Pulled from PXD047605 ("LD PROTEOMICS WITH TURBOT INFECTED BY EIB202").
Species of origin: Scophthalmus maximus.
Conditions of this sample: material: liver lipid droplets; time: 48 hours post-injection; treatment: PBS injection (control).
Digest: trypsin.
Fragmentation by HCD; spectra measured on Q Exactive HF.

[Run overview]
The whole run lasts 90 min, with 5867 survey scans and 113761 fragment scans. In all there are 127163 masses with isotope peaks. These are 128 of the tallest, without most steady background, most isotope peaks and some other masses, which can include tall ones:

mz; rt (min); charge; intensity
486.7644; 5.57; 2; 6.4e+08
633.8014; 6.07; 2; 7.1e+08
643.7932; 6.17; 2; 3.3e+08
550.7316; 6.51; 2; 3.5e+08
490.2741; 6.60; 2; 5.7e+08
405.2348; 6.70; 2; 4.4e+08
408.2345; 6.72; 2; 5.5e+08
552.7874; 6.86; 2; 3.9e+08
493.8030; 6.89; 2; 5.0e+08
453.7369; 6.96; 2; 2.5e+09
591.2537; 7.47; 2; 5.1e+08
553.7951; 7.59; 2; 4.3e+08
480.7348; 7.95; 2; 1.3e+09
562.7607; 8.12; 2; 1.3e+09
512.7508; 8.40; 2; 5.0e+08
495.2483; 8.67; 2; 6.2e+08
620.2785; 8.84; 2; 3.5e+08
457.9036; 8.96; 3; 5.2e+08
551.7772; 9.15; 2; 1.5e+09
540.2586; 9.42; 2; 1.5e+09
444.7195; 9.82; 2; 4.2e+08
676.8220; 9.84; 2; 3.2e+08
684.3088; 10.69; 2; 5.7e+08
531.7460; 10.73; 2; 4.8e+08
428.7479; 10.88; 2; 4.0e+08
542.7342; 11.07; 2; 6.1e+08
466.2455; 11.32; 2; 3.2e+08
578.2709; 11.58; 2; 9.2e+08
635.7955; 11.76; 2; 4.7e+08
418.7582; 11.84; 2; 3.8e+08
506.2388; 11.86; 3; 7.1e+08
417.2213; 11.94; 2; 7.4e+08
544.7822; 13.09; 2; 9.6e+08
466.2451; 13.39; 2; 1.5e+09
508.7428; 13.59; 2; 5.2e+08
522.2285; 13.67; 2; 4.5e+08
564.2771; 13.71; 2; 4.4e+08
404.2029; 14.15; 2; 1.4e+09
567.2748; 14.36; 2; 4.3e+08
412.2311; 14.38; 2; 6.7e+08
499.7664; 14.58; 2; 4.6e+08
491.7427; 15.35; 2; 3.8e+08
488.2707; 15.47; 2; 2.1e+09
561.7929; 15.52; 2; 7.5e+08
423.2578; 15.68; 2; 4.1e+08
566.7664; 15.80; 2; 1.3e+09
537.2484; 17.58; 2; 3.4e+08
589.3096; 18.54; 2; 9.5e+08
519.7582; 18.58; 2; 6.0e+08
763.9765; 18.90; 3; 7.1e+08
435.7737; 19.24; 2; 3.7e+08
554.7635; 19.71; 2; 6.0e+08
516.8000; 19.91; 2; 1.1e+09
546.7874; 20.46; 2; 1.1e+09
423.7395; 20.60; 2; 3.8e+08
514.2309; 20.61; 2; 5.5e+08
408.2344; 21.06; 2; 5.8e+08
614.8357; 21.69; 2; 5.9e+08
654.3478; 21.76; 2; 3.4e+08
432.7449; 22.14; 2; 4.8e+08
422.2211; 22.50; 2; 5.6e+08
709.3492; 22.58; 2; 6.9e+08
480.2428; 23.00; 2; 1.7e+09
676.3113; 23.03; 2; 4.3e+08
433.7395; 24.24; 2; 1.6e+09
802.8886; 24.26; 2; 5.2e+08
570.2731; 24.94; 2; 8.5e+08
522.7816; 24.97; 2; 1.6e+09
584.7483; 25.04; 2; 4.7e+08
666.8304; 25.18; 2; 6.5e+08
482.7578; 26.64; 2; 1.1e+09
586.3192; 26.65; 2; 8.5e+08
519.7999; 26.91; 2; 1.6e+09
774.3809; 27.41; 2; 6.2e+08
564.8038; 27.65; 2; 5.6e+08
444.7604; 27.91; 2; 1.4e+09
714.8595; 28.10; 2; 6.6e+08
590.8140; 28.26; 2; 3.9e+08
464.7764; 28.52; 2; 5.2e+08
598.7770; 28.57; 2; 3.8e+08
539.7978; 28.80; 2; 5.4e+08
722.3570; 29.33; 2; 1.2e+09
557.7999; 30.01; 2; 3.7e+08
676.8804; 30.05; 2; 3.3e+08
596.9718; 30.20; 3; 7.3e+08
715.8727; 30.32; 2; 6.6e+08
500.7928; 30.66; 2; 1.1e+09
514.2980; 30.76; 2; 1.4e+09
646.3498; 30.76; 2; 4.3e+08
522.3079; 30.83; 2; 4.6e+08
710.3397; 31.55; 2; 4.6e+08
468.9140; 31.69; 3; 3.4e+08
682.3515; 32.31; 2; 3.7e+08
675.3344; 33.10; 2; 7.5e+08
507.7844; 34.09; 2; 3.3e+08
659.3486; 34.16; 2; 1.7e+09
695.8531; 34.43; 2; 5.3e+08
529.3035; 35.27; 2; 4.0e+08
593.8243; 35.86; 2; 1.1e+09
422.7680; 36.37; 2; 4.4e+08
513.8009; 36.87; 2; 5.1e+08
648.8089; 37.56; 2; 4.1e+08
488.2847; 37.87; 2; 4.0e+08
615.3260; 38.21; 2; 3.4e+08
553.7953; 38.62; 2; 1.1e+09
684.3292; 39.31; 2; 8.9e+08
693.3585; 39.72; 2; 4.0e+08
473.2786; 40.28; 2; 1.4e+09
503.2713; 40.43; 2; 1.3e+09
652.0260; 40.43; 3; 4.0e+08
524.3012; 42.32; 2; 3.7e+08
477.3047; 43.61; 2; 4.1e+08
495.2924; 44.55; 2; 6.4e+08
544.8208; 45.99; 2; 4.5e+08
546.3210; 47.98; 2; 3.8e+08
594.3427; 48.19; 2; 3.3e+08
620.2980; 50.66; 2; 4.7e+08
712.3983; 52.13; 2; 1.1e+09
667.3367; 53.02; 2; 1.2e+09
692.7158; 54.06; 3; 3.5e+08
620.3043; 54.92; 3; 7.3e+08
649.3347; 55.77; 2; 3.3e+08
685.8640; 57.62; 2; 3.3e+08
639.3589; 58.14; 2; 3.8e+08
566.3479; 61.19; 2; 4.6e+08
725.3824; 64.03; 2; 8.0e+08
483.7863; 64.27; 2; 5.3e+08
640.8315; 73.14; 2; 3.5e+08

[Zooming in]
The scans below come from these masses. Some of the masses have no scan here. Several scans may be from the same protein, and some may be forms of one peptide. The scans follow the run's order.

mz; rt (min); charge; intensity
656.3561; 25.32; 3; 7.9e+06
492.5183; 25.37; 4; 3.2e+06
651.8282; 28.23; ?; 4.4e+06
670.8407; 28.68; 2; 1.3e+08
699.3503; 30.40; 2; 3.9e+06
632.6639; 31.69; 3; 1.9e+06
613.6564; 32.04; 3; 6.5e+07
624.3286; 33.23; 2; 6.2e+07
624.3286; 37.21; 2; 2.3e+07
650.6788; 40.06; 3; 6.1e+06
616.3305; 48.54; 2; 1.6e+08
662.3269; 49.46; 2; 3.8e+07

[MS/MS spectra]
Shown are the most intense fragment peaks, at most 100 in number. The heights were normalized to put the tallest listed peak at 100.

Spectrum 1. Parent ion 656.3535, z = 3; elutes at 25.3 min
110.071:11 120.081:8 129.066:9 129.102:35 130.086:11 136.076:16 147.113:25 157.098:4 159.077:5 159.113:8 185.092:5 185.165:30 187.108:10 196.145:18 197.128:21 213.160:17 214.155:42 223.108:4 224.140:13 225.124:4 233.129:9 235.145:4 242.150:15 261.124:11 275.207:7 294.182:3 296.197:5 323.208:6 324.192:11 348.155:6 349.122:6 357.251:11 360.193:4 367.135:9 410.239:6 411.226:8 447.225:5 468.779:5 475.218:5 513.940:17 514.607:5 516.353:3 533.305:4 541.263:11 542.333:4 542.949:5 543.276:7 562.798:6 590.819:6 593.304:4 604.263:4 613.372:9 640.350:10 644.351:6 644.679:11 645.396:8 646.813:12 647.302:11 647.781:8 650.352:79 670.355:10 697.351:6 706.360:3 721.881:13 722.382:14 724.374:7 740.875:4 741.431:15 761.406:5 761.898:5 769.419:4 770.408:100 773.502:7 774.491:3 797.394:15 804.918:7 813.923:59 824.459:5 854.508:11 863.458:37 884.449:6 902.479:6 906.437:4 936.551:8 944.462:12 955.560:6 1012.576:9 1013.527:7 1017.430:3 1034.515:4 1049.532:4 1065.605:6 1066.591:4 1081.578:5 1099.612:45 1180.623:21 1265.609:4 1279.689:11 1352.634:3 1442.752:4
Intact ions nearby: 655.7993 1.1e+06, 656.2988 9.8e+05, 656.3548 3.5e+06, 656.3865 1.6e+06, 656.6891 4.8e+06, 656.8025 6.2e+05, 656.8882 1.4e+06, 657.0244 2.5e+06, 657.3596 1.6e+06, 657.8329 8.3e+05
Top hit: QIVSPYVDEYKEQLKK
Probability correct: 0.99
From: Apolipoprotein AI (F2P81_017461, A0A2U9B5W9)
What each peak is: 770.408 y12++, 650.352 parent-H2O+++, 813.923 y13++, 214.155 a2, 863.458 y14++, 129.102 y1-H2O, 185.165 int. IV-CO, 147.113 y1, 1180.623 y9, 213.160 int. IV, 136.076 Y immonium, 242.150 b2, 722.382 y11++ M+1, 224.140 b2-H2O, 721.881 y11++, 130.086 y1-NH3, 1279.689 y10, 261.124 int. PY, 324.192 b3-NH3, 187.108 int. VS, 670.355 b6-H2O, 640.350 y10++, 233.129 int. PY-CO, 411.226 b4-NH3, 159.113 int. VS-CO, 645.396 y5, 936.551 y7, 275.207 y2, 804.918 y13-H2O++, 773.502 y6, 1065.605 y8, 348.155 int. SPY, 590.819 y9++, 323.208 b3-H2O, 410.239 b4-H2O, 884.449 b8-H2O, 761.406 y12-H2O++, 542.949 y13+++, 761.898 y12-NH3++, 468.779 y7++, 447.225 int. VSPY, 475.218 int. PYVD, 185.092 int. SP, 769.419 b7-H2O, 533.305 y8++, 157.098 int. SP-CO, 360.193 int. PYV, 1442.752 y11, 604.263 int. PYVDE, 225.124 b2-NH3, 516.353 y4

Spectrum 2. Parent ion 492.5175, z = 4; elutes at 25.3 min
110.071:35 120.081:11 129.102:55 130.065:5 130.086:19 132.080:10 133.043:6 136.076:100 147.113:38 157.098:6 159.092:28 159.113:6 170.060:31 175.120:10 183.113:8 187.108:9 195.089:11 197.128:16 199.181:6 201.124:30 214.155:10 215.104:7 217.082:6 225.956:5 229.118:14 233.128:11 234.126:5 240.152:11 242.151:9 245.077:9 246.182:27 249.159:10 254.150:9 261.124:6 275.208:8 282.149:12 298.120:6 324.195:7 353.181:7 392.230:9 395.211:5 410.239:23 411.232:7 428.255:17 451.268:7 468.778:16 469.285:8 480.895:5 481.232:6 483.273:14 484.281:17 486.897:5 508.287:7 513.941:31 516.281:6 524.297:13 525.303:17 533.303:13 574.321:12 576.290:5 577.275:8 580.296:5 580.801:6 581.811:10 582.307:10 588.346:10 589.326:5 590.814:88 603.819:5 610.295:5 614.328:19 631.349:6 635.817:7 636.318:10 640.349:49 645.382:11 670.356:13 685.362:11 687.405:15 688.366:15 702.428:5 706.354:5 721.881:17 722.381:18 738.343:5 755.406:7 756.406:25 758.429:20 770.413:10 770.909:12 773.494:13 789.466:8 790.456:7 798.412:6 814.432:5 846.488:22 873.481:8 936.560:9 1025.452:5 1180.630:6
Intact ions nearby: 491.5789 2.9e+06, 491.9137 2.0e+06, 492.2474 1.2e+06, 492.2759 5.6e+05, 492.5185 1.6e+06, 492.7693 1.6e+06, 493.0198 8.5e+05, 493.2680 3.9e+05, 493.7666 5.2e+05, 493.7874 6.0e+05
The same neutral mass as scan 1, in a different charge state and at about the same time. Recurring here: that scan's y7, y7++, y8++, y9, y9++, y10++, y11++ and y12++.
Top hit: QIVSPYVDEYKEQLKK
Probability correct: 0.99
From: Apolipoprotein AI (F2P81_017461, A0A2U9B5W9)
What each peak is: 136.076 Y immonium, 590.814 y9++, 129.102 y1-H2O, 640.349 y10++, 147.113 y1, 513.941 y12+++, 410.239 b4-H2O, 130.086 y1-NH3, 722.381 y11++ M+1, 428.255 b4, 525.303 b5, 721.881 y11++, 468.778 y7++, 688.366 b6, 670.356 b6-H2O, 773.494 y6, 533.303 y8++, 524.297 y8-H2O++, 770.909 y12++ M+1, 233.128 int. PY-CO, 770.413 y12++, 214.155 a2, 582.307 y9-NH3++, 581.811 y9-H2O++, 245.077 int. DE, 242.151 b2, 187.108 int. VS, 936.560 y7, 275.208 y2, 215.104 int. VD, 324.195 b3-NH3, 411.232 b4-NH3, 217.082 int. DE-CO, 631.349 y10-H2O++, 159.113 int. VS-CO, 261.124 int. PY, 1180.630 y9

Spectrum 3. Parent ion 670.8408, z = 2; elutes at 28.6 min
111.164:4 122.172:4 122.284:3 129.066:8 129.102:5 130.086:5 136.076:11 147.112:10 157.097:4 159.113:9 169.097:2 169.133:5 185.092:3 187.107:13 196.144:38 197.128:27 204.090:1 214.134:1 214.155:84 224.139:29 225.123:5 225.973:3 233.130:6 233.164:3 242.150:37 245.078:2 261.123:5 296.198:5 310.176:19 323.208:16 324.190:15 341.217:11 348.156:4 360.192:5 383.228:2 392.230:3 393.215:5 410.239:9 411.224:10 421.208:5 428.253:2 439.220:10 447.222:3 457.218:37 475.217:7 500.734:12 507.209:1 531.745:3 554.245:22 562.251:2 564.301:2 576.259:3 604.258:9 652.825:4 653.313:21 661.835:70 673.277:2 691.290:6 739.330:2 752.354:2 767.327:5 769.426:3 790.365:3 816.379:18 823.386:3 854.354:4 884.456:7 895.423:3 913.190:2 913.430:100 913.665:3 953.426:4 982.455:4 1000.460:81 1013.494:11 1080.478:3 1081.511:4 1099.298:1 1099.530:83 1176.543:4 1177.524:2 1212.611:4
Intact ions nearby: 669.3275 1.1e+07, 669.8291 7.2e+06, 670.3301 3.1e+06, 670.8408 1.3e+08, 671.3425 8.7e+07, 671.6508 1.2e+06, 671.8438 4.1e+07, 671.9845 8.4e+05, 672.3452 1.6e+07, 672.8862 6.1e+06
Relative to scan 1, the neutral mass is about 626.37 Da lighter. Shared peaks include scan 1's b2 and y1. Moved by the same mass, divided by the ion's charge: scan 1's y7 to 310.176 (y2 here), y9 to 554.245 (y4 here), y10 to 653.313 (y5 here), y11 to 816.379 (y6 here), y12++ to 457.218 (y7++ here).
Top hit: QIVSPYVDEYK
Probability correct: 0.99
From: Apolipoprotein AI (F2P81_017461, A0A2U9B5W9)
What each peak is: 913.430 y7, 214.155 a2, 1099.530 y9, 1000.460 y8, 661.835 parent-H2O++, 457.218 y7++, 242.150 b2, 224.139 b2-H2O, 554.245 y4, 653.313 y5, 310.176 y2, 816.379 y6, 323.208 b3-H2O, 324.190 b3-NH3, 187.107 int. VS, 500.734 y8++, 1013.494 b9-H2O, 136.076 Y immonium, 341.217 b3, 147.112 y1, 439.220 y3, 411.224 b4-NH3, 410.239 b4-H2O, 604.258 int. PYVDE, 159.113 int. VS-CO, 475.217 int. PYVD, 884.456 b8-H2O, 233.130 int. PY-CO, 421.208 y3-H2O, 360.192 int. PYV, 767.327 int. PYVDEY, 129.102 y1-H2O, 130.086 y1-NH3, 261.123 int. PY, 225.123 b2-NH3, 982.455 y8-H2O, 348.156 int. SPY, 1081.511 y9-H2O, 157.097 int. SP-CO, 1212.611 y10, 447.222 int. VSPY, 185.092 int. SP, 895.423 y7-H2O, 769.426 b7-H2O, 428.253 b4, 245.078 int. DE, 169.097 int. VS-H2O, 507.209 int. YVDE

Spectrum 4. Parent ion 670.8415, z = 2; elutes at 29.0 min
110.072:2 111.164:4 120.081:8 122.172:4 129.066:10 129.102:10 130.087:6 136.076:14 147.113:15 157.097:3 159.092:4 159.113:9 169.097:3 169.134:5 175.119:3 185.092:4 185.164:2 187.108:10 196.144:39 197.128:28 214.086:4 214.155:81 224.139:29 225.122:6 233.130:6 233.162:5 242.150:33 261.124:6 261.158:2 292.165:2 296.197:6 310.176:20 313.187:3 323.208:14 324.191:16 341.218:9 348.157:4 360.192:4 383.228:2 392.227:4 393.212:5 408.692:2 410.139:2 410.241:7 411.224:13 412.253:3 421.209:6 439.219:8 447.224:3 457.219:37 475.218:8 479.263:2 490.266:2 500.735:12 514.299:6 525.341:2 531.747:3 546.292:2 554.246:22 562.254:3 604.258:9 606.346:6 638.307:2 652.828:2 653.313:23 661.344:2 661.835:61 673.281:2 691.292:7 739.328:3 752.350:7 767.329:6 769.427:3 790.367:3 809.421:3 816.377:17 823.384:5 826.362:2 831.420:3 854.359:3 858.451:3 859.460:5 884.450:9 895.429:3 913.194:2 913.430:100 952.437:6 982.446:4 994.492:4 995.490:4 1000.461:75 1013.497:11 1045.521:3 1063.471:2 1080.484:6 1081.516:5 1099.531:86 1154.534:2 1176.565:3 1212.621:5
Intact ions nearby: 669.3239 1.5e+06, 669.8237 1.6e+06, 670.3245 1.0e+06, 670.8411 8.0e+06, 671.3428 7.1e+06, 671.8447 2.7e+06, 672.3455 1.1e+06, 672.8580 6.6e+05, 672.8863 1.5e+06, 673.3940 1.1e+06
The same precursor as scan 3 and at about the same time. Shared peaks include scan 3's y5, y6, y7, y7++, y8, y8++, y9 and y10.
Top hit: QIVSPYVDEYK
Probability correct: 0.99
From: Apolipoprotein AI (F2P81_017461, A0A2U9B5W9)
What each peak is: 913.430 y7, 1099.531 y9, 214.155 a2, 1000.461 y8, 661.835 parent-H2O++, 457.219 y7++, 242.150 b2, 224.139 b2-H2O, 653.313 y5, 554.246 y4, 310.176 y2, 816.377 y6, 324.191 b3-NH3, 147.113 y1, 136.076 Y immonium, 323.208 b3-H2O, 411.224 b4-NH3, 500.735 y8++, 1013.497 b9-H2O, 187.108 int. VS, 129.102 y1-H2O, 604.258 int. PYVDE, 341.218 b3, 884.450 b8-H2O, 159.113 int. VS-CO, 475.218 int. PYVD, 439.219 y3, 410.241 b4-H2O, 767.329 int. PYVDEY, 421.209 y3-H2O, 261.124 int. PY, 225.122 b2-NH3, 130.087 y1-NH3, 233.130 int. PY-CO, 1212.621 y10, 1081.516 y9-H2O, 982.446 y8-H2O, 348.157 int. SPY, 185.092 int. SP, 360.192 int. PYV, 1176.565 b10-H2O, 157.097 int. SP-CO, 447.224 int. VSPY, 769.427 b7-H2O, 169.097 int. VS-H2O, 408.692 y6++, 292.165 y2-H2O

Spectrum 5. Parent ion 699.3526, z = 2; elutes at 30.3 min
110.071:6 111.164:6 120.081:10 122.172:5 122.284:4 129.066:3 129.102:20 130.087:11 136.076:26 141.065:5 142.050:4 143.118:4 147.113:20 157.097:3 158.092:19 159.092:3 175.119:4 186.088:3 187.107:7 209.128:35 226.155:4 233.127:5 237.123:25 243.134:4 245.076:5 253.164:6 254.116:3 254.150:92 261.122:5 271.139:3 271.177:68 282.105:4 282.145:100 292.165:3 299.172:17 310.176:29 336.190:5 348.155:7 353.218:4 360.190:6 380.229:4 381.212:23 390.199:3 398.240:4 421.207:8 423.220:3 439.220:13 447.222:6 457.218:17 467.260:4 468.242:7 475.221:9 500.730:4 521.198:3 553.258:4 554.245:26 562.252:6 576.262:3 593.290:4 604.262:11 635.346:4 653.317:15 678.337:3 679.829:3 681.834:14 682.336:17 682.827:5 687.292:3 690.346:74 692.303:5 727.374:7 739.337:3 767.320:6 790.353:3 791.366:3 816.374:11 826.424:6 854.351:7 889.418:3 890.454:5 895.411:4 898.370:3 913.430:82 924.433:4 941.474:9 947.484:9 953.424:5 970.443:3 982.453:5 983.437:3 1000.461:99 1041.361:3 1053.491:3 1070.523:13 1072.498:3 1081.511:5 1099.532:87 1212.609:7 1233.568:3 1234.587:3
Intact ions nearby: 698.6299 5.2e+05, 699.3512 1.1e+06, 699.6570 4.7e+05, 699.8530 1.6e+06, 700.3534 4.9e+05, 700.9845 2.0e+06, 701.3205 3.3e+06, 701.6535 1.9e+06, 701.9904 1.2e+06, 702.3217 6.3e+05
Against scan 4, the neutral mass is about 57.02 Da heavier. The peaks in common include scan 4's y5, y6, y7, y7++, y8, y8++, y9 and y10. Moved by the same mass: that scan's b2 to 299.172, b3 to 398.240.
Top hit: [+57.0215]-QIVSPYVDEYK
Probability correct: 0.65
From: Apolipoprotein AI (F2P81_017461, A0A2U9B5W9), if the peptide is right
What each peak is: 282.145 b2-NH3, 1000.461 y8, 1099.532 y9, 913.430 y7, 690.346 parent-H2O++, 271.177 a2, 310.176 y2, 136.076 Y immonium, 554.245 y4, 381.212 b3-NH3, 147.113 y1, 129.102 y1-H2O, 158.092 a1, 457.218 y7++, 299.172 b2, 653.317 y5, 1070.523 b9-H2O, 439.220 y3, 604.262 int. PYVDE, 816.374 y6, 130.087 y1-NH3, 475.221 int. PYVD, 941.474 b8-H2O, 421.207 y3-H2O, 727.374 b6-H2O, 1212.609 y10, 348.155 int. SPY, 187.107 int. VS, 468.242 b4-NH3, 767.320 int. PYVDEY, 360.190 int. PYV, 447.222 int. VSPY, 1081.511 y9-H2O, 261.122 int. PY, 233.127 int. PY-CO, 982.453 y8-H2O, 245.076 int. DE, 398.240 b3, 380.229 b3-H2O, 467.260 b4-H2O, 500.730 y8++, 895.411 y7-H2O, 983.437 y8-NH3, 292.165 y2-H2O, 186.088 b1, 1233.568 b10-H2O

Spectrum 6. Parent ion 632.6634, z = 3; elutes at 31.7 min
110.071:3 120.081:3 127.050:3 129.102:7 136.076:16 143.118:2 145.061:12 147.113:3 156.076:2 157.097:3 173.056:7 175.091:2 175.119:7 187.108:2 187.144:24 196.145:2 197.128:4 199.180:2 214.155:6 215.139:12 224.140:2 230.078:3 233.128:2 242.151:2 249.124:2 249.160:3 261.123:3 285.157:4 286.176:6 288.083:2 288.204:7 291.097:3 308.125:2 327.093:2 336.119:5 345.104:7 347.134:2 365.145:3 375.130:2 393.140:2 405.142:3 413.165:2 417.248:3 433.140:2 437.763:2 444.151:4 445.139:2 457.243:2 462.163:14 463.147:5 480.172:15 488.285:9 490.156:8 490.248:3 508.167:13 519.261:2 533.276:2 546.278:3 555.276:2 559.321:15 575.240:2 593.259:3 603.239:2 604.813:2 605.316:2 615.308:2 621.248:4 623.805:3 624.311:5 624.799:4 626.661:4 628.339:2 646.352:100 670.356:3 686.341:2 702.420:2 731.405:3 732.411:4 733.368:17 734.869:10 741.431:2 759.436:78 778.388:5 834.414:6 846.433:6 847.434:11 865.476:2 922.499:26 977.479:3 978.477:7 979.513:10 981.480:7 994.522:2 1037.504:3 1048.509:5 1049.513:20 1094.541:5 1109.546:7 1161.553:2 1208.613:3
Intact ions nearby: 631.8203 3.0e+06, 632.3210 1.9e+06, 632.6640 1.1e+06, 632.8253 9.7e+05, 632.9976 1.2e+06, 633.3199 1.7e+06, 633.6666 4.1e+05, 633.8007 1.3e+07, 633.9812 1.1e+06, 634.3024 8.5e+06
Top hit: QIVSPYVDEYK[+57.0215]EQLK
Probability correct: 0.20
Competing matches: QIVSPYVDEYKE[+57.0215]QLK (prob. 0.15)
The peaks do not settle the modification site.
From: Apolipoprotein AI (F2P81_017461, A0A2U9B5W9), if the peptide is right
What each peak is (first sequence): 136.076 Y immonium, 734.869 y11++, 1109.546 y8, 129.102 y1-H2O, 214.155 a2, 778.388 y12++, 626.661 parent-H2O+++, 147.113 y1, 670.356 b6-H2O, 546.278 y8-H2O++, 1208.613 y9, 686.341 y10++, 242.151 b2, 994.522 y7, 865.476 y6, 224.140 b2-H2O, 605.316 y9++ M+1, 555.276 y8++, 702.420 y5, 604.813 y9++, 519.261 y12+++

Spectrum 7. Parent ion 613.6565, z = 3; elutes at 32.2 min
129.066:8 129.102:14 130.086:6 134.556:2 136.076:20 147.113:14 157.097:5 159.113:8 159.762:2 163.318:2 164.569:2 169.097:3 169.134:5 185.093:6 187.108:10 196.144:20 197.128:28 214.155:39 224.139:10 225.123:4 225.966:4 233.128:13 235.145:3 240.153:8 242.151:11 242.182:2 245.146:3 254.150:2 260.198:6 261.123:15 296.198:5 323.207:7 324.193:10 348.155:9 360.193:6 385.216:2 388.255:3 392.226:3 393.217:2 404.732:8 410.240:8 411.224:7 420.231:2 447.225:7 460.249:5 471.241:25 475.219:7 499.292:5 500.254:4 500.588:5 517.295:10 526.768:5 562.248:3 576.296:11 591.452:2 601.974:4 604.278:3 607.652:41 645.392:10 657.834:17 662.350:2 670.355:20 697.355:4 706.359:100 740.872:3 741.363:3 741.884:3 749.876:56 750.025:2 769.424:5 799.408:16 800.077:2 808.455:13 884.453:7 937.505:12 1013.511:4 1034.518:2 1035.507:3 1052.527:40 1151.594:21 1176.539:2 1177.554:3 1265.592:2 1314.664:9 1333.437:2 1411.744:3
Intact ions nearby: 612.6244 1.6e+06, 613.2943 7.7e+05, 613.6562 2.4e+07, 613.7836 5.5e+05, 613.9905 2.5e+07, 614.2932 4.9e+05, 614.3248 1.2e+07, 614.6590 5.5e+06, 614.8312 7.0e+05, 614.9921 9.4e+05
Against scan 1, this peptide measures about 128.09 Da lighter. Recurring here: that scan's b2 and y1. Moved by the same mass, divided by the ion's charge: scan 1's y4 to 388.255 (y3 here), y5 to 517.295 (y4 here), y7 to 808.455 (y6 here), y7++ to 404.732 (y6++ here), y8 to 937.505 (y7 here).
Top hit: QIVSPYVDEYKEQLK
Probability correct: 0.99
From: Apolipoprotein AI (F2P81_017461, A0A2U9B5W9)
What each peak is: 706.359 y11++, 749.876 y12++, 607.652 parent-H2O+++, 1052.527 y8, 214.155 a2, 1151.594 y9, 670.355 b6-H2O, 136.076 Y immonium, 657.834 y10++, 799.408 y13++, 261.123 int. PY, 147.113 y1, 129.102 y1-H2O, 233.128 int. PY-CO, 808.455 y6, 937.505 y7, 242.151 b2, 576.296 y9++, 224.139 b2-H2O, 645.392 y5, 324.193 b3-NH3, 187.108 int. VS, 517.295 y4, 348.155 int. SPY, 1314.664 y10, 159.113 int. VS-CO, 410.240 b4-H2O, 404.732 y6++, 475.219 int. PYVD, 447.225 int. VSPY, 884.453 b8-H2O, 411.224 b4-NH3, 323.207 b3-H2O, 260.198 y2, 185.093 int. SP, 360.193 int. PYV, 130.086 y1-NH3, 500.588 y12+++ M+1, 769.424 b7-H2O, 460.249 y7-H2O++, 526.768 y8++, 157.097 int. SP-CO, 499.292 y4-H2O, 500.254 y12+++, 697.355 y11-H2O++, 225.123 b2-NH3, 741.363 y12-NH3++, 388.255 y3, 169.097 int. VS-H2O, 740.872 y12-H2O++, 1035.507 y8-NH3, 1034.518 y8-H2O

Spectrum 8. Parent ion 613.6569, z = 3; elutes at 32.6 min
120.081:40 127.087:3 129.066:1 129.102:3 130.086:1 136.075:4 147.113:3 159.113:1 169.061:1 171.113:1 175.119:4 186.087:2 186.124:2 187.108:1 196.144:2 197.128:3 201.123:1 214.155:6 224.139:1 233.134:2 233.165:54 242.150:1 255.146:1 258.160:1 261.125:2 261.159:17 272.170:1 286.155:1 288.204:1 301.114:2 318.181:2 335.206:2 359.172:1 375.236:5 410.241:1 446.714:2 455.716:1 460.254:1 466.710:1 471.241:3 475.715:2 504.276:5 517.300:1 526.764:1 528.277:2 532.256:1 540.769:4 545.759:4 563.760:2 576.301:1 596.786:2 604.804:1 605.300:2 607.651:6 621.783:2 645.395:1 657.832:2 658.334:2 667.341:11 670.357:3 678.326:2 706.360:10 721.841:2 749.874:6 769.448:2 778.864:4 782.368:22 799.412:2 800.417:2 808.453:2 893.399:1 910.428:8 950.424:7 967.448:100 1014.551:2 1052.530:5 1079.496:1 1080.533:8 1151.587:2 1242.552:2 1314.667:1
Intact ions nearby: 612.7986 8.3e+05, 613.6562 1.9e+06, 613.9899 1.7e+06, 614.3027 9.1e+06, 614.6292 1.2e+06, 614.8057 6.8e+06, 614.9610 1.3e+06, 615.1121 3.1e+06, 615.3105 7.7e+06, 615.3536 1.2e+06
The same precursor as scan 7 and at about the same time. Shared peaks include scan 7's y8++, y9, y9++, y10, y10++, y11++, y12++ and y13++.
Top hit: QIVSPYVDEYKEQLK
Probability correct: 0.90
From: Apolipoprotein AI (F2P81_017461, A0A2U9B5W9)
What each peak is: 706.360 y11++, 607.651 parent-H2O+++, 749.874 y12++, 214.155 a2, 1052.530 y8, 136.075 Y immonium, 147.113 y1, 670.357 b6-H2O, 129.102 y1-H2O, 1151.587 y9, 658.334 y10++ M+1, 808.453 y6, 657.832 y10++, 799.412 y13++, 130.086 y1-NH3, 645.395 y5, 576.301 y9++, 242.150 b2, 517.300 y4, 1314.667 y10, 526.764 y8++, 460.254 y7-H2O++, 410.241 b4-H2O, 224.139 b2-H2O
Probable co-eluting peptide: FLGQDYESLR, 2+, precursor 614.30. Ions: 175.119 y1, 261.159 b2, 288.204 y2, 318.181 b3, 375.236 y3, 504.276 y4, 667.341 y5, 782.368 y6, 910.428 y7, 967.448 y8, 1080.533 y9

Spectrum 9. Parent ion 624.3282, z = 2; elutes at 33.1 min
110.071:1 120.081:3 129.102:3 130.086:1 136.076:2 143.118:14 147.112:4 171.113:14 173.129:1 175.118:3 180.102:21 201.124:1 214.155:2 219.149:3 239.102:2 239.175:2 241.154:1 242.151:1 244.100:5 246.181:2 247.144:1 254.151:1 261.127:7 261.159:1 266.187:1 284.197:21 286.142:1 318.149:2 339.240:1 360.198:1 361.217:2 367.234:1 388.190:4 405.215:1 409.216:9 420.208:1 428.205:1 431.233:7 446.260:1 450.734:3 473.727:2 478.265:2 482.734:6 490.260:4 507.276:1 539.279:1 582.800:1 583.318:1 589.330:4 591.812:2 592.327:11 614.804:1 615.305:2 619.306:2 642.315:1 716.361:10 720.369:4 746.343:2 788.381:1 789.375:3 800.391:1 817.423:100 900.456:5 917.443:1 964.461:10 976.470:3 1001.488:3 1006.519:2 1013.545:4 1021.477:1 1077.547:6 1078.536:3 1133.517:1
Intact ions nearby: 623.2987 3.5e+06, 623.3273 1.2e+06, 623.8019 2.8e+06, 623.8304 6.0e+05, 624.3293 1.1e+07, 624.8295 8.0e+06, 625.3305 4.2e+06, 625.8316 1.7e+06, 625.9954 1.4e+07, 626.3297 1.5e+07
Top hit: AVLM[+15.9949]PMVESVR
Probability correct: 0.99
From: Apolipoprotein AI (F2P81_017461, A0A2U9B5W9)
What each peak is: 817.423 y7, 284.197 b3, 171.113 b2, 143.118 a2, 592.327 parent-CH4SO++, 964.461 y8, 409.216 y7++, 261.127 int. LM[+15.9949], 431.233 b4, 1077.547 y9, 482.734 y8++, 900.456 y8-CH4SO, 720.369 y6, 1013.545 y9-CH4SO, 490.260 y4, 589.330 y5, 175.118 y1, 450.734 y8-CH4SO++, 361.217 y3, 473.727 y8-H2O++, 539.279 y9++, 360.198 int. VLM[+15.9949], 507.276 y9-CH4SO++, 800.391 y7-NH3, 367.234 b4-CH4SO, 266.187 b3-H2O

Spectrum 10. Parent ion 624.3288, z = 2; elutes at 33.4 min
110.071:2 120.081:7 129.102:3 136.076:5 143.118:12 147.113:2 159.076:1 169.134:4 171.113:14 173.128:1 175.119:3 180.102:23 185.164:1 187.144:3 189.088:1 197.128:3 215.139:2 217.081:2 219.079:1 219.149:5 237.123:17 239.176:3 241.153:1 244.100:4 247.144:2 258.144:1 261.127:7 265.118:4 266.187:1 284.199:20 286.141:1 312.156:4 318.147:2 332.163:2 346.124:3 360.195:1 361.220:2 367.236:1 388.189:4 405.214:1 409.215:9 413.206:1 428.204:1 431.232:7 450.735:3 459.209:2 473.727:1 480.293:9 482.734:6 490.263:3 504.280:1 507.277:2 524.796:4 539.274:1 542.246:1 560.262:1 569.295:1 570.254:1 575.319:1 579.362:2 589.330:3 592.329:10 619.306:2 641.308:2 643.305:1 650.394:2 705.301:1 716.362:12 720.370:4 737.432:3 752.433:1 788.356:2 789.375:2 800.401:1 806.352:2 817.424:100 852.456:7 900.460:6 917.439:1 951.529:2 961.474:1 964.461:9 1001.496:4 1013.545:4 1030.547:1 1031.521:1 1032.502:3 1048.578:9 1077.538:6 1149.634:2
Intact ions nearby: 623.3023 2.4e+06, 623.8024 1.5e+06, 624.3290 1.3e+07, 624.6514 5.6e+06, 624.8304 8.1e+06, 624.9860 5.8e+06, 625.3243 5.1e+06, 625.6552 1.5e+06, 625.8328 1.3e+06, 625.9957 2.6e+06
Same precursor as scan 9 and at about the same time. The peaks in common include scan 9's y5, y6, y7, y7++, y8, y8++, y9 and y9++.
Top hit: AVLM[+15.9949]PMVESVR
Probability correct: 0.99
From: Apolipoprotein AI (F2P81_017461, A0A2U9B5W9)
What each peak is: 817.424 y7, 284.199 b3, 171.113 b2, 143.118 a2, 592.329 parent-CH4SO++, 964.461 y8, 409.215 y7++, 261.127 int. LM[+15.9949], 431.232 b4, 482.734 y8++, 900.460 y8-CH4SO, 1077.538 y9, 1013.545 y9-CH4SO, 720.370 y6, 490.263 y4, 175.119 y1, 589.330 y5, 450.735 y8-CH4SO++, 217.081 int. ES, 361.220 y3, 507.277 y9-CH4SO++, 266.187 b3-H2O, 800.401 y7-NH3, 539.274 y9++, 360.195 int. VLM[+15.9949], 189.088 int. ES-CO, 367.236 b4-CH4SO, 473.727 y8-H2O++
Probable co-eluting peptide: TYTDELTPVDSAVPVHK, 3+, precursor 624.65. Ions: 147.113 y1, 265.118 b2, 480.293 y4, 579.362 y5, 650.394 y6, 737.432 y7, 852.456 y8, 951.529 y9, 1048.578 y10, 1149.634 y11

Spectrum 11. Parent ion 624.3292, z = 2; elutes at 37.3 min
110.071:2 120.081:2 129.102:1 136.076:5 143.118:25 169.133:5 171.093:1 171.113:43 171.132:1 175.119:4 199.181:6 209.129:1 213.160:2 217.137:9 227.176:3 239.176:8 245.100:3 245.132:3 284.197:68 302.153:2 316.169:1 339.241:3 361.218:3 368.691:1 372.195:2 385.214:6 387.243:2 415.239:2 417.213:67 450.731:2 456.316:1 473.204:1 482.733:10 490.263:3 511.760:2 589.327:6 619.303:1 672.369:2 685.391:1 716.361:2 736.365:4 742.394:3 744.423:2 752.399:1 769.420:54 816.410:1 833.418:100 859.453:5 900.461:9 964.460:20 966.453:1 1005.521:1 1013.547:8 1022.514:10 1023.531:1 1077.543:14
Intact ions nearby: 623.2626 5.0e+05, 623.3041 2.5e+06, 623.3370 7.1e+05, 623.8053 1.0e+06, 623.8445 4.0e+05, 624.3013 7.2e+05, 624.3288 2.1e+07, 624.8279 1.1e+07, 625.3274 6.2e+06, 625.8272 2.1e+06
The same precursor as scan 10, but 4 min later. A modification may sit on another residue here, which would move the fragments between the two sites. The peaks in common include that scan's b3, y1, y3, y4, y5, y8, y8++ and y9.
Top hit: AVLMPM[+15.9949]VESVR
Probability correct: 0.99
From: Apolipoprotein AI (F2P81_017461, A0A2U9B5W9)
What each peak is: 833.418 y7, 284.197 b3, 417.213 y7++, 769.420 y7-CH4SO, 171.113 b2, 143.118 a2, 964.460 y8, 1077.543 y9, 482.733 y8++, 900.461 y8-CH4SO, 217.137 int. LM-CO, 1013.547 y9-CH4SO, 589.327 y5, 385.214 y7-CH4SO++, 736.365 y6, 175.119 y1, 490.263 y4, 245.132 int. LM, 361.218 y3, 450.731 y8-CH4SO++, 213.160 int. VL, 672.369 y6-CH4SO, 415.239 b4, 387.243 a4, 368.691 y6++, 473.204 int. PM[+15.9949]VE

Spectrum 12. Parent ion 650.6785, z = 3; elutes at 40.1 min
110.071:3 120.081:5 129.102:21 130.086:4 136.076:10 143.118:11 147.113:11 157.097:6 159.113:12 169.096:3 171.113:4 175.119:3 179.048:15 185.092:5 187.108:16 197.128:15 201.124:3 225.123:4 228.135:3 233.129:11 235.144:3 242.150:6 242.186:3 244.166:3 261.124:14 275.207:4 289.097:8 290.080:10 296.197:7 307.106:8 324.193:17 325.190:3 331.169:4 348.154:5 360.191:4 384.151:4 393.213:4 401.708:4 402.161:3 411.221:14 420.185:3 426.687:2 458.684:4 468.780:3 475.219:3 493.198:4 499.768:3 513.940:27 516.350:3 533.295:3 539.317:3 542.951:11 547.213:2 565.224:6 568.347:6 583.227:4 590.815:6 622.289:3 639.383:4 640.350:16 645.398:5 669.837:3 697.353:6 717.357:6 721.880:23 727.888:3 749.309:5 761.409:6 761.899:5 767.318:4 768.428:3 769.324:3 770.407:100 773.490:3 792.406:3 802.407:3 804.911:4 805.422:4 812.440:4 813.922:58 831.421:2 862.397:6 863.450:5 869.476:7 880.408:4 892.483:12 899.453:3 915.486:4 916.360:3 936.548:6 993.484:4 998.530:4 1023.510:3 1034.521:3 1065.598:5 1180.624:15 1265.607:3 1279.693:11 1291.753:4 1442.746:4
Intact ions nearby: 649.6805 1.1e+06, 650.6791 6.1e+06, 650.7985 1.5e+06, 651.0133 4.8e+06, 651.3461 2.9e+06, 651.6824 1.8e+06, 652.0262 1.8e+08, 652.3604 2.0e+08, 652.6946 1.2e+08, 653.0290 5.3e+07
Against scan 1, the neutral mass is about 17.03 Da lighter. Shared peaks include that scan's y9++, y10, y10++, y11, y11++, y13++, y13+++ and y14++. Moved by the same mass: that scan's b2 to 225.123.
Top hit: [-17.0265]-QIVSPYVDEYKEQLKK
Probability correct: 0.99
From: Apolipoprotein AI (F2P81_017461, A0A2U9B5W9)
What each peak is: 770.407 b7, 813.922 y13++, 721.880 y11++, 129.102 y1-H2O, 324.193 b3, 187.108 int. VS, 640.350 y10++, 197.128 a2, 1180.624 y9, 411.221 b4, 261.124 int. PY, 159.113 int. VS-CO, 233.129 int. PY-CO, 147.113 y1, 542.951 y13+++, 1279.693 y10, 136.076 Y immonium, 296.197 a3, 590.815 y9++, 761.409 y12-H2O++, 936.548 y7, 242.150 int. QL, 157.097 int. SP-CO, 185.092 int. SP, 1065.598 y8, 863.450 y14++, 761.899 y12-NH3++, 645.398 y5, 348.154 int. SPY, 393.213 b4-H2O, 804.911 y13-H2O++, 805.422 y13-NH3++, 275.207 y2, 225.123 b2, 360.191 int. PYV, 1442.746 y11, 130.086 y1-NH3, 169.096 int. VS-H2O, 475.219 int. PYVD, 773.490 y6, 468.780 y7++, 533.295 y8++, 516.350 y4, 242.186 int. LK

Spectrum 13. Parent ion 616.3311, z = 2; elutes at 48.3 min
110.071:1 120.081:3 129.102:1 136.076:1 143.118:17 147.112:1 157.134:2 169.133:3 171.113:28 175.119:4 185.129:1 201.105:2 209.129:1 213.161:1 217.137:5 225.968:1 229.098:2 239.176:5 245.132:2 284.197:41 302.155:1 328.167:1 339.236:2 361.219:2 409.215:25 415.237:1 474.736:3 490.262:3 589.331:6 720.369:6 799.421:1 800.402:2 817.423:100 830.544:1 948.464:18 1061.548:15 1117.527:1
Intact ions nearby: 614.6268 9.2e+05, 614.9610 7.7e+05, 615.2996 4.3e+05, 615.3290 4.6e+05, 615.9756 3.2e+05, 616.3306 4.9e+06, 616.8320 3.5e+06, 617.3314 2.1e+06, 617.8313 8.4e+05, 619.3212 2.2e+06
Against scan 9, the neutral mass is about 15.99 Da lighter. The peaks in common include scan 9's b3, y1, y3, y4, y5, y6, y7 and y7++. Shifted by that mass, divided by the ion's charge: scan 9's b4 to 415.237, y8 to 948.464, y8++ to 474.736, y9 to 1061.548.
Top hit: AVLMPMVESVR
Probability correct: 0.99
From: Apolipoprotein AI (F2P81_017461, A0A2U9B5W9)
What each peak is: 817.423 y7, 284.197 b3, 171.113 b2, 409.215 y7++, 948.464 y8, 143.118 a2, 1061.548 y9, 589.331 y5, 720.369 y6, 217.137 int. LM-CO, 175.119 y1, 474.736 y8++, 490.262 y4, 229.098 int. MP, 201.105 int. MP-CO, 361.219 y3, 800.402 y7-NH3, 245.132 int. LM, 415.237 b4, 213.161 int. VL, 328.167 int. PMV

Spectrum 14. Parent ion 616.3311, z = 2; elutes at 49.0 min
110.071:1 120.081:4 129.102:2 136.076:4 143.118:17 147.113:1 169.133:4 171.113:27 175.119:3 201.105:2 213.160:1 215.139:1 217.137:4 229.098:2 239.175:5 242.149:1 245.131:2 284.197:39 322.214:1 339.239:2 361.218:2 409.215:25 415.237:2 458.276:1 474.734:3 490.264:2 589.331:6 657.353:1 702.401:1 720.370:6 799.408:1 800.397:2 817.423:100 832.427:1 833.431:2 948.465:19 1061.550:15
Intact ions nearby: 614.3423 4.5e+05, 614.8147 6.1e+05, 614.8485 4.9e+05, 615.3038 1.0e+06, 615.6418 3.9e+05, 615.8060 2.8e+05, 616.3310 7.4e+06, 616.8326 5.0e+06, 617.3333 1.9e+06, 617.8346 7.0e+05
The same precursor as scan 13. Shared peaks include scan 13's y4, y5, y6, y7, y7++, y8, y8++ and y9.
Top hit: AVLMPMVESVR
Probability correct: 0.99
From: Apolipoprotein AI (F2P81_017461, A0A2U9B5W9)
What each peak is: 817.423 y7, 284.197 b3, 171.113 b2, 409.215 y7++, 948.465 y8, 143.118 a2, 1061.550 y9, 589.331 y5, 720.370 y6, 217.137 int. LM-CO, 474.734 y8++, 175.119 y1, 490.264 y4, 361.218 y3, 800.397 y7-NH3, 245.131 int. LM, 415.237 b4, 213.160 int. VL, 799.408 y7-H2O

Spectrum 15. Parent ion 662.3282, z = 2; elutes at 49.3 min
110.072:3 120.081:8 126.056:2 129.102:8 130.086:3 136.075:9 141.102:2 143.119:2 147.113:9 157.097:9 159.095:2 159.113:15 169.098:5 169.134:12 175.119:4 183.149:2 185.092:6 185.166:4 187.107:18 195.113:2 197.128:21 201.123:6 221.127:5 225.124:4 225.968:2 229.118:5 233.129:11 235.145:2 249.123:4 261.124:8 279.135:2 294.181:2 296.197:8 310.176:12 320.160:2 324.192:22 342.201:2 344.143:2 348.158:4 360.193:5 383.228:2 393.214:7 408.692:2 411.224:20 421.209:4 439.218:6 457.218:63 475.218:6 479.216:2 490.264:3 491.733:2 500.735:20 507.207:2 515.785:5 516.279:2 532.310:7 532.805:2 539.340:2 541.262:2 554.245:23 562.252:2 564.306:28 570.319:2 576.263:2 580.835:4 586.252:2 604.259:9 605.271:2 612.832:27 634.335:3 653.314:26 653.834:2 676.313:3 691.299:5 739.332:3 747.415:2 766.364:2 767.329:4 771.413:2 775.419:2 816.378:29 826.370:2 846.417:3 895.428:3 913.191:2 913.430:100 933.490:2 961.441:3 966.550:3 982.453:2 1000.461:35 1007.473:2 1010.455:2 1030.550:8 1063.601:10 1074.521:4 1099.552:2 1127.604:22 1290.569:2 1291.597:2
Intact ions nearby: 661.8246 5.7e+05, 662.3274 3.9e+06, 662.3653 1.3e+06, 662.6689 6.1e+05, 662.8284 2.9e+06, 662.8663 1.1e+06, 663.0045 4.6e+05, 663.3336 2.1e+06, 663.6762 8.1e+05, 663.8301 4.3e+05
Against scan 3, this peptide measures about 17.03 Da lighter. Recurring here: scan 3's y3, y4, y5, y6, y7, y7++, y8 and y8++. Shifted by that mass: that scan's b2 to 225.124, b3 to 324.192, b4 to 411.224.
Top hit: [-17.0265]-QIVSPYVDEYK
Probability correct: 0.99
From: Apolipoprotein AI (F2P81_017461, A0A2U9B5W9)
What each peak is: 913.430 y7, 457.218 y7++, 1000.461 y8, 816.378 y6, 653.314 y5, 554.245 y4, 324.192 b3, 197.128 a2, 411.224 b4, 500.735 y8++, 187.107 int. VS, 159.113 int. VS-CO, 310.176 y2, 233.129 int. PY-CO, 157.097 int. SP-CO, 147.113 y1, 136.075 Y immonium, 604.259 int. PYVDE, 129.102 y1-H2O, 296.197 a3, 261.124 int. PY, 393.214 b4-H2O, 185.092 int. SP, 439.218 y3, 475.218 int. PYVD, 169.098 int. VS-H2O, 360.193 int. PYV, 225.124 b2, 421.209 y3-H2O, 348.158 int. SPY, 767.329 int. PYVDEY, 490.264 b5-H2O, 130.086 y1-NH3, 895.428 y7-H2O, 383.228 a4, 344.143 int. VDE, 491.733 y8-H2O++, 408.692 y6++, 541.262 y9-H2O++, 982.453 y8-H2O, 507.207 int. YVDE
Probable co-eluting peptide: VPPPWLIAM[+15.9949]QR, 2+, precursor 662.36. Ions: 175.119 y1, 294.181 b3, 634.335 y5, 747.415 y6, 1030.550 y8, 1127.604 y9

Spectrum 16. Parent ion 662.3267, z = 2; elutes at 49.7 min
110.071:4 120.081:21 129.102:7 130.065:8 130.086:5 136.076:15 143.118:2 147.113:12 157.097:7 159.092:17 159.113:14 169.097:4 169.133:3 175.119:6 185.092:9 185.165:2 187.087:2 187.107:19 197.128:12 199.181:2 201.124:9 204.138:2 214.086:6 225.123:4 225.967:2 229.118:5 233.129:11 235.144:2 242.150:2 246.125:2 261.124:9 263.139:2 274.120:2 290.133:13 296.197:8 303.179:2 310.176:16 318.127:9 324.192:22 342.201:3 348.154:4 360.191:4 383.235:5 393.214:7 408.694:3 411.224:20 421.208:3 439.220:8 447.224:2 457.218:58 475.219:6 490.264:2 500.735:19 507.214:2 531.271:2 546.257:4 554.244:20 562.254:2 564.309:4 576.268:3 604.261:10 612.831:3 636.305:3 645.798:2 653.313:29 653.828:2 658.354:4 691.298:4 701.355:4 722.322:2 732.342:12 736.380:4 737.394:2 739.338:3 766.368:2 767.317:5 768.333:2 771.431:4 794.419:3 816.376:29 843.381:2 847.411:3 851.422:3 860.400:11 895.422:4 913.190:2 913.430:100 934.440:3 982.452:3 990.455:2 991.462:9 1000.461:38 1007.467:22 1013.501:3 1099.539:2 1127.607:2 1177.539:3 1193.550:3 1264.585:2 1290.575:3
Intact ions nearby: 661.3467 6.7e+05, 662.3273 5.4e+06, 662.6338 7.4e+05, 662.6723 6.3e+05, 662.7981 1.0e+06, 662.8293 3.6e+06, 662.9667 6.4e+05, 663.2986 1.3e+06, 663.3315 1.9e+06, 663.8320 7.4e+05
Same precursor as scan 15 and at about the same time. Recurring here: that scan's y4, y5, y6, y6++, y7, y7++, y8 and y8++.
Top hit: [-17.0265]-QIVSPYVDEYK
Probability correct: 0.99
From: Apolipoprotein AI (F2P81_017461, A0A2U9B5W9)
What each peak is: 913.430 y7, 457.218 y7++, 1000.461 y8, 653.313 y5, 816.376 y6, 324.192 b3, 554.244 y4, 411.224 b4, 187.107 int. VS, 500.735 y8++, 310.176 y2, 136.076 Y immonium, 159.113 int. VS-CO, 197.128 a2, 147.113 y1, 233.129 int. PY-CO, 604.261 int. PYVDE, 185.092 int. SP, 261.124 int. PY, 439.220 y3, 296.197 a3, 157.097 int. SP-CO, 393.214 b4-H2O, 129.102 y1-H2O, 475.219 int. PYVD, 130.086 y1-NH3, 360.191 int. PYV, 169.097 int. VS-H2O, 348.154 int. SPY, 895.422 y7-H2O, 225.123 b2, 421.208 y3-H2O, 1177.539 b10, 408.694 y6++, 982.452 y8-H2O, 447.224 int. VSPY, 1099.539 y9, 235.144 int. YV-CO, 263.139 int. YV, 490.264 b5-H2O
Probable co-eluting peptide: MWFQWNEQR, 2+, precursor 662.80. Ions: 175.119 y1, 303.179 y2, 318.127 b2, 732.342 y5, 860.400 y6, 1007.467 y7, 1193.550 y8

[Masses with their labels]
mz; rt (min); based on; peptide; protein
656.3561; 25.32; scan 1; QIVSPYVDEYKEQLKK; Apolipoprotein AI (A0A2U9B5W9)
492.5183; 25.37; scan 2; QIVSPYVDEYKEQLKK; Apolipoprotein AI (A0A2U9B5W9)
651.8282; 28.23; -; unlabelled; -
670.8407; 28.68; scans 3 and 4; QIVSPYVDEYK; Apolipoprotein AI (A0A2U9B5W9)
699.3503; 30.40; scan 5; [+57.0215]-QIVSPYVDEYK (uncertain); Apolipoprotein AI (A0A2U9B5W9), if the peptide is right
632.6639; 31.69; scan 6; QIVSPYVDEYK[+57.0215]EQLK (only a guess); Apolipoprotein AI (A0A2U9B5W9), if the peptide is right
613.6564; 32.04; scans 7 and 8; QIVSPYVDEYKEQLK; Apolipoprotein AI (A0A2U9B5W9)
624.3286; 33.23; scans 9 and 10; AVLM[+15.9949]PMVESVR; Apolipoprotein AI (A0A2U9B5W9)
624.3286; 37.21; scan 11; AVLMPM[+15.9949]VESVR; Apolipoprotein AI (A0A2U9B5W9)
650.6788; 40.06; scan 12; [-17.0265]-QIVSPYVDEYKEQLKK; Apolipoprotein AI (A0A2U9B5W9)
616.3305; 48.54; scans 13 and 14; AVLMPMVESVR; Apolipoprotein AI (A0A2U9B5W9)
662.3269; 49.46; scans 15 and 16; [-17.0265]-QIVSPYVDEYK; Apolipoprotein AI (A0A2U9B5W9)

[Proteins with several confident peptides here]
- Scans 1, 2, 3, 4, 7, 8, 9, 10, 11, 12, 13, 14, 15 and 16: 4 peptides of Apolipoprotein AI (F2P81_017461, A0A2U9B5W9). These scans cover residues 181-191 and 203-218 of its 263 residues. Scans 5 and 6 may belong here too.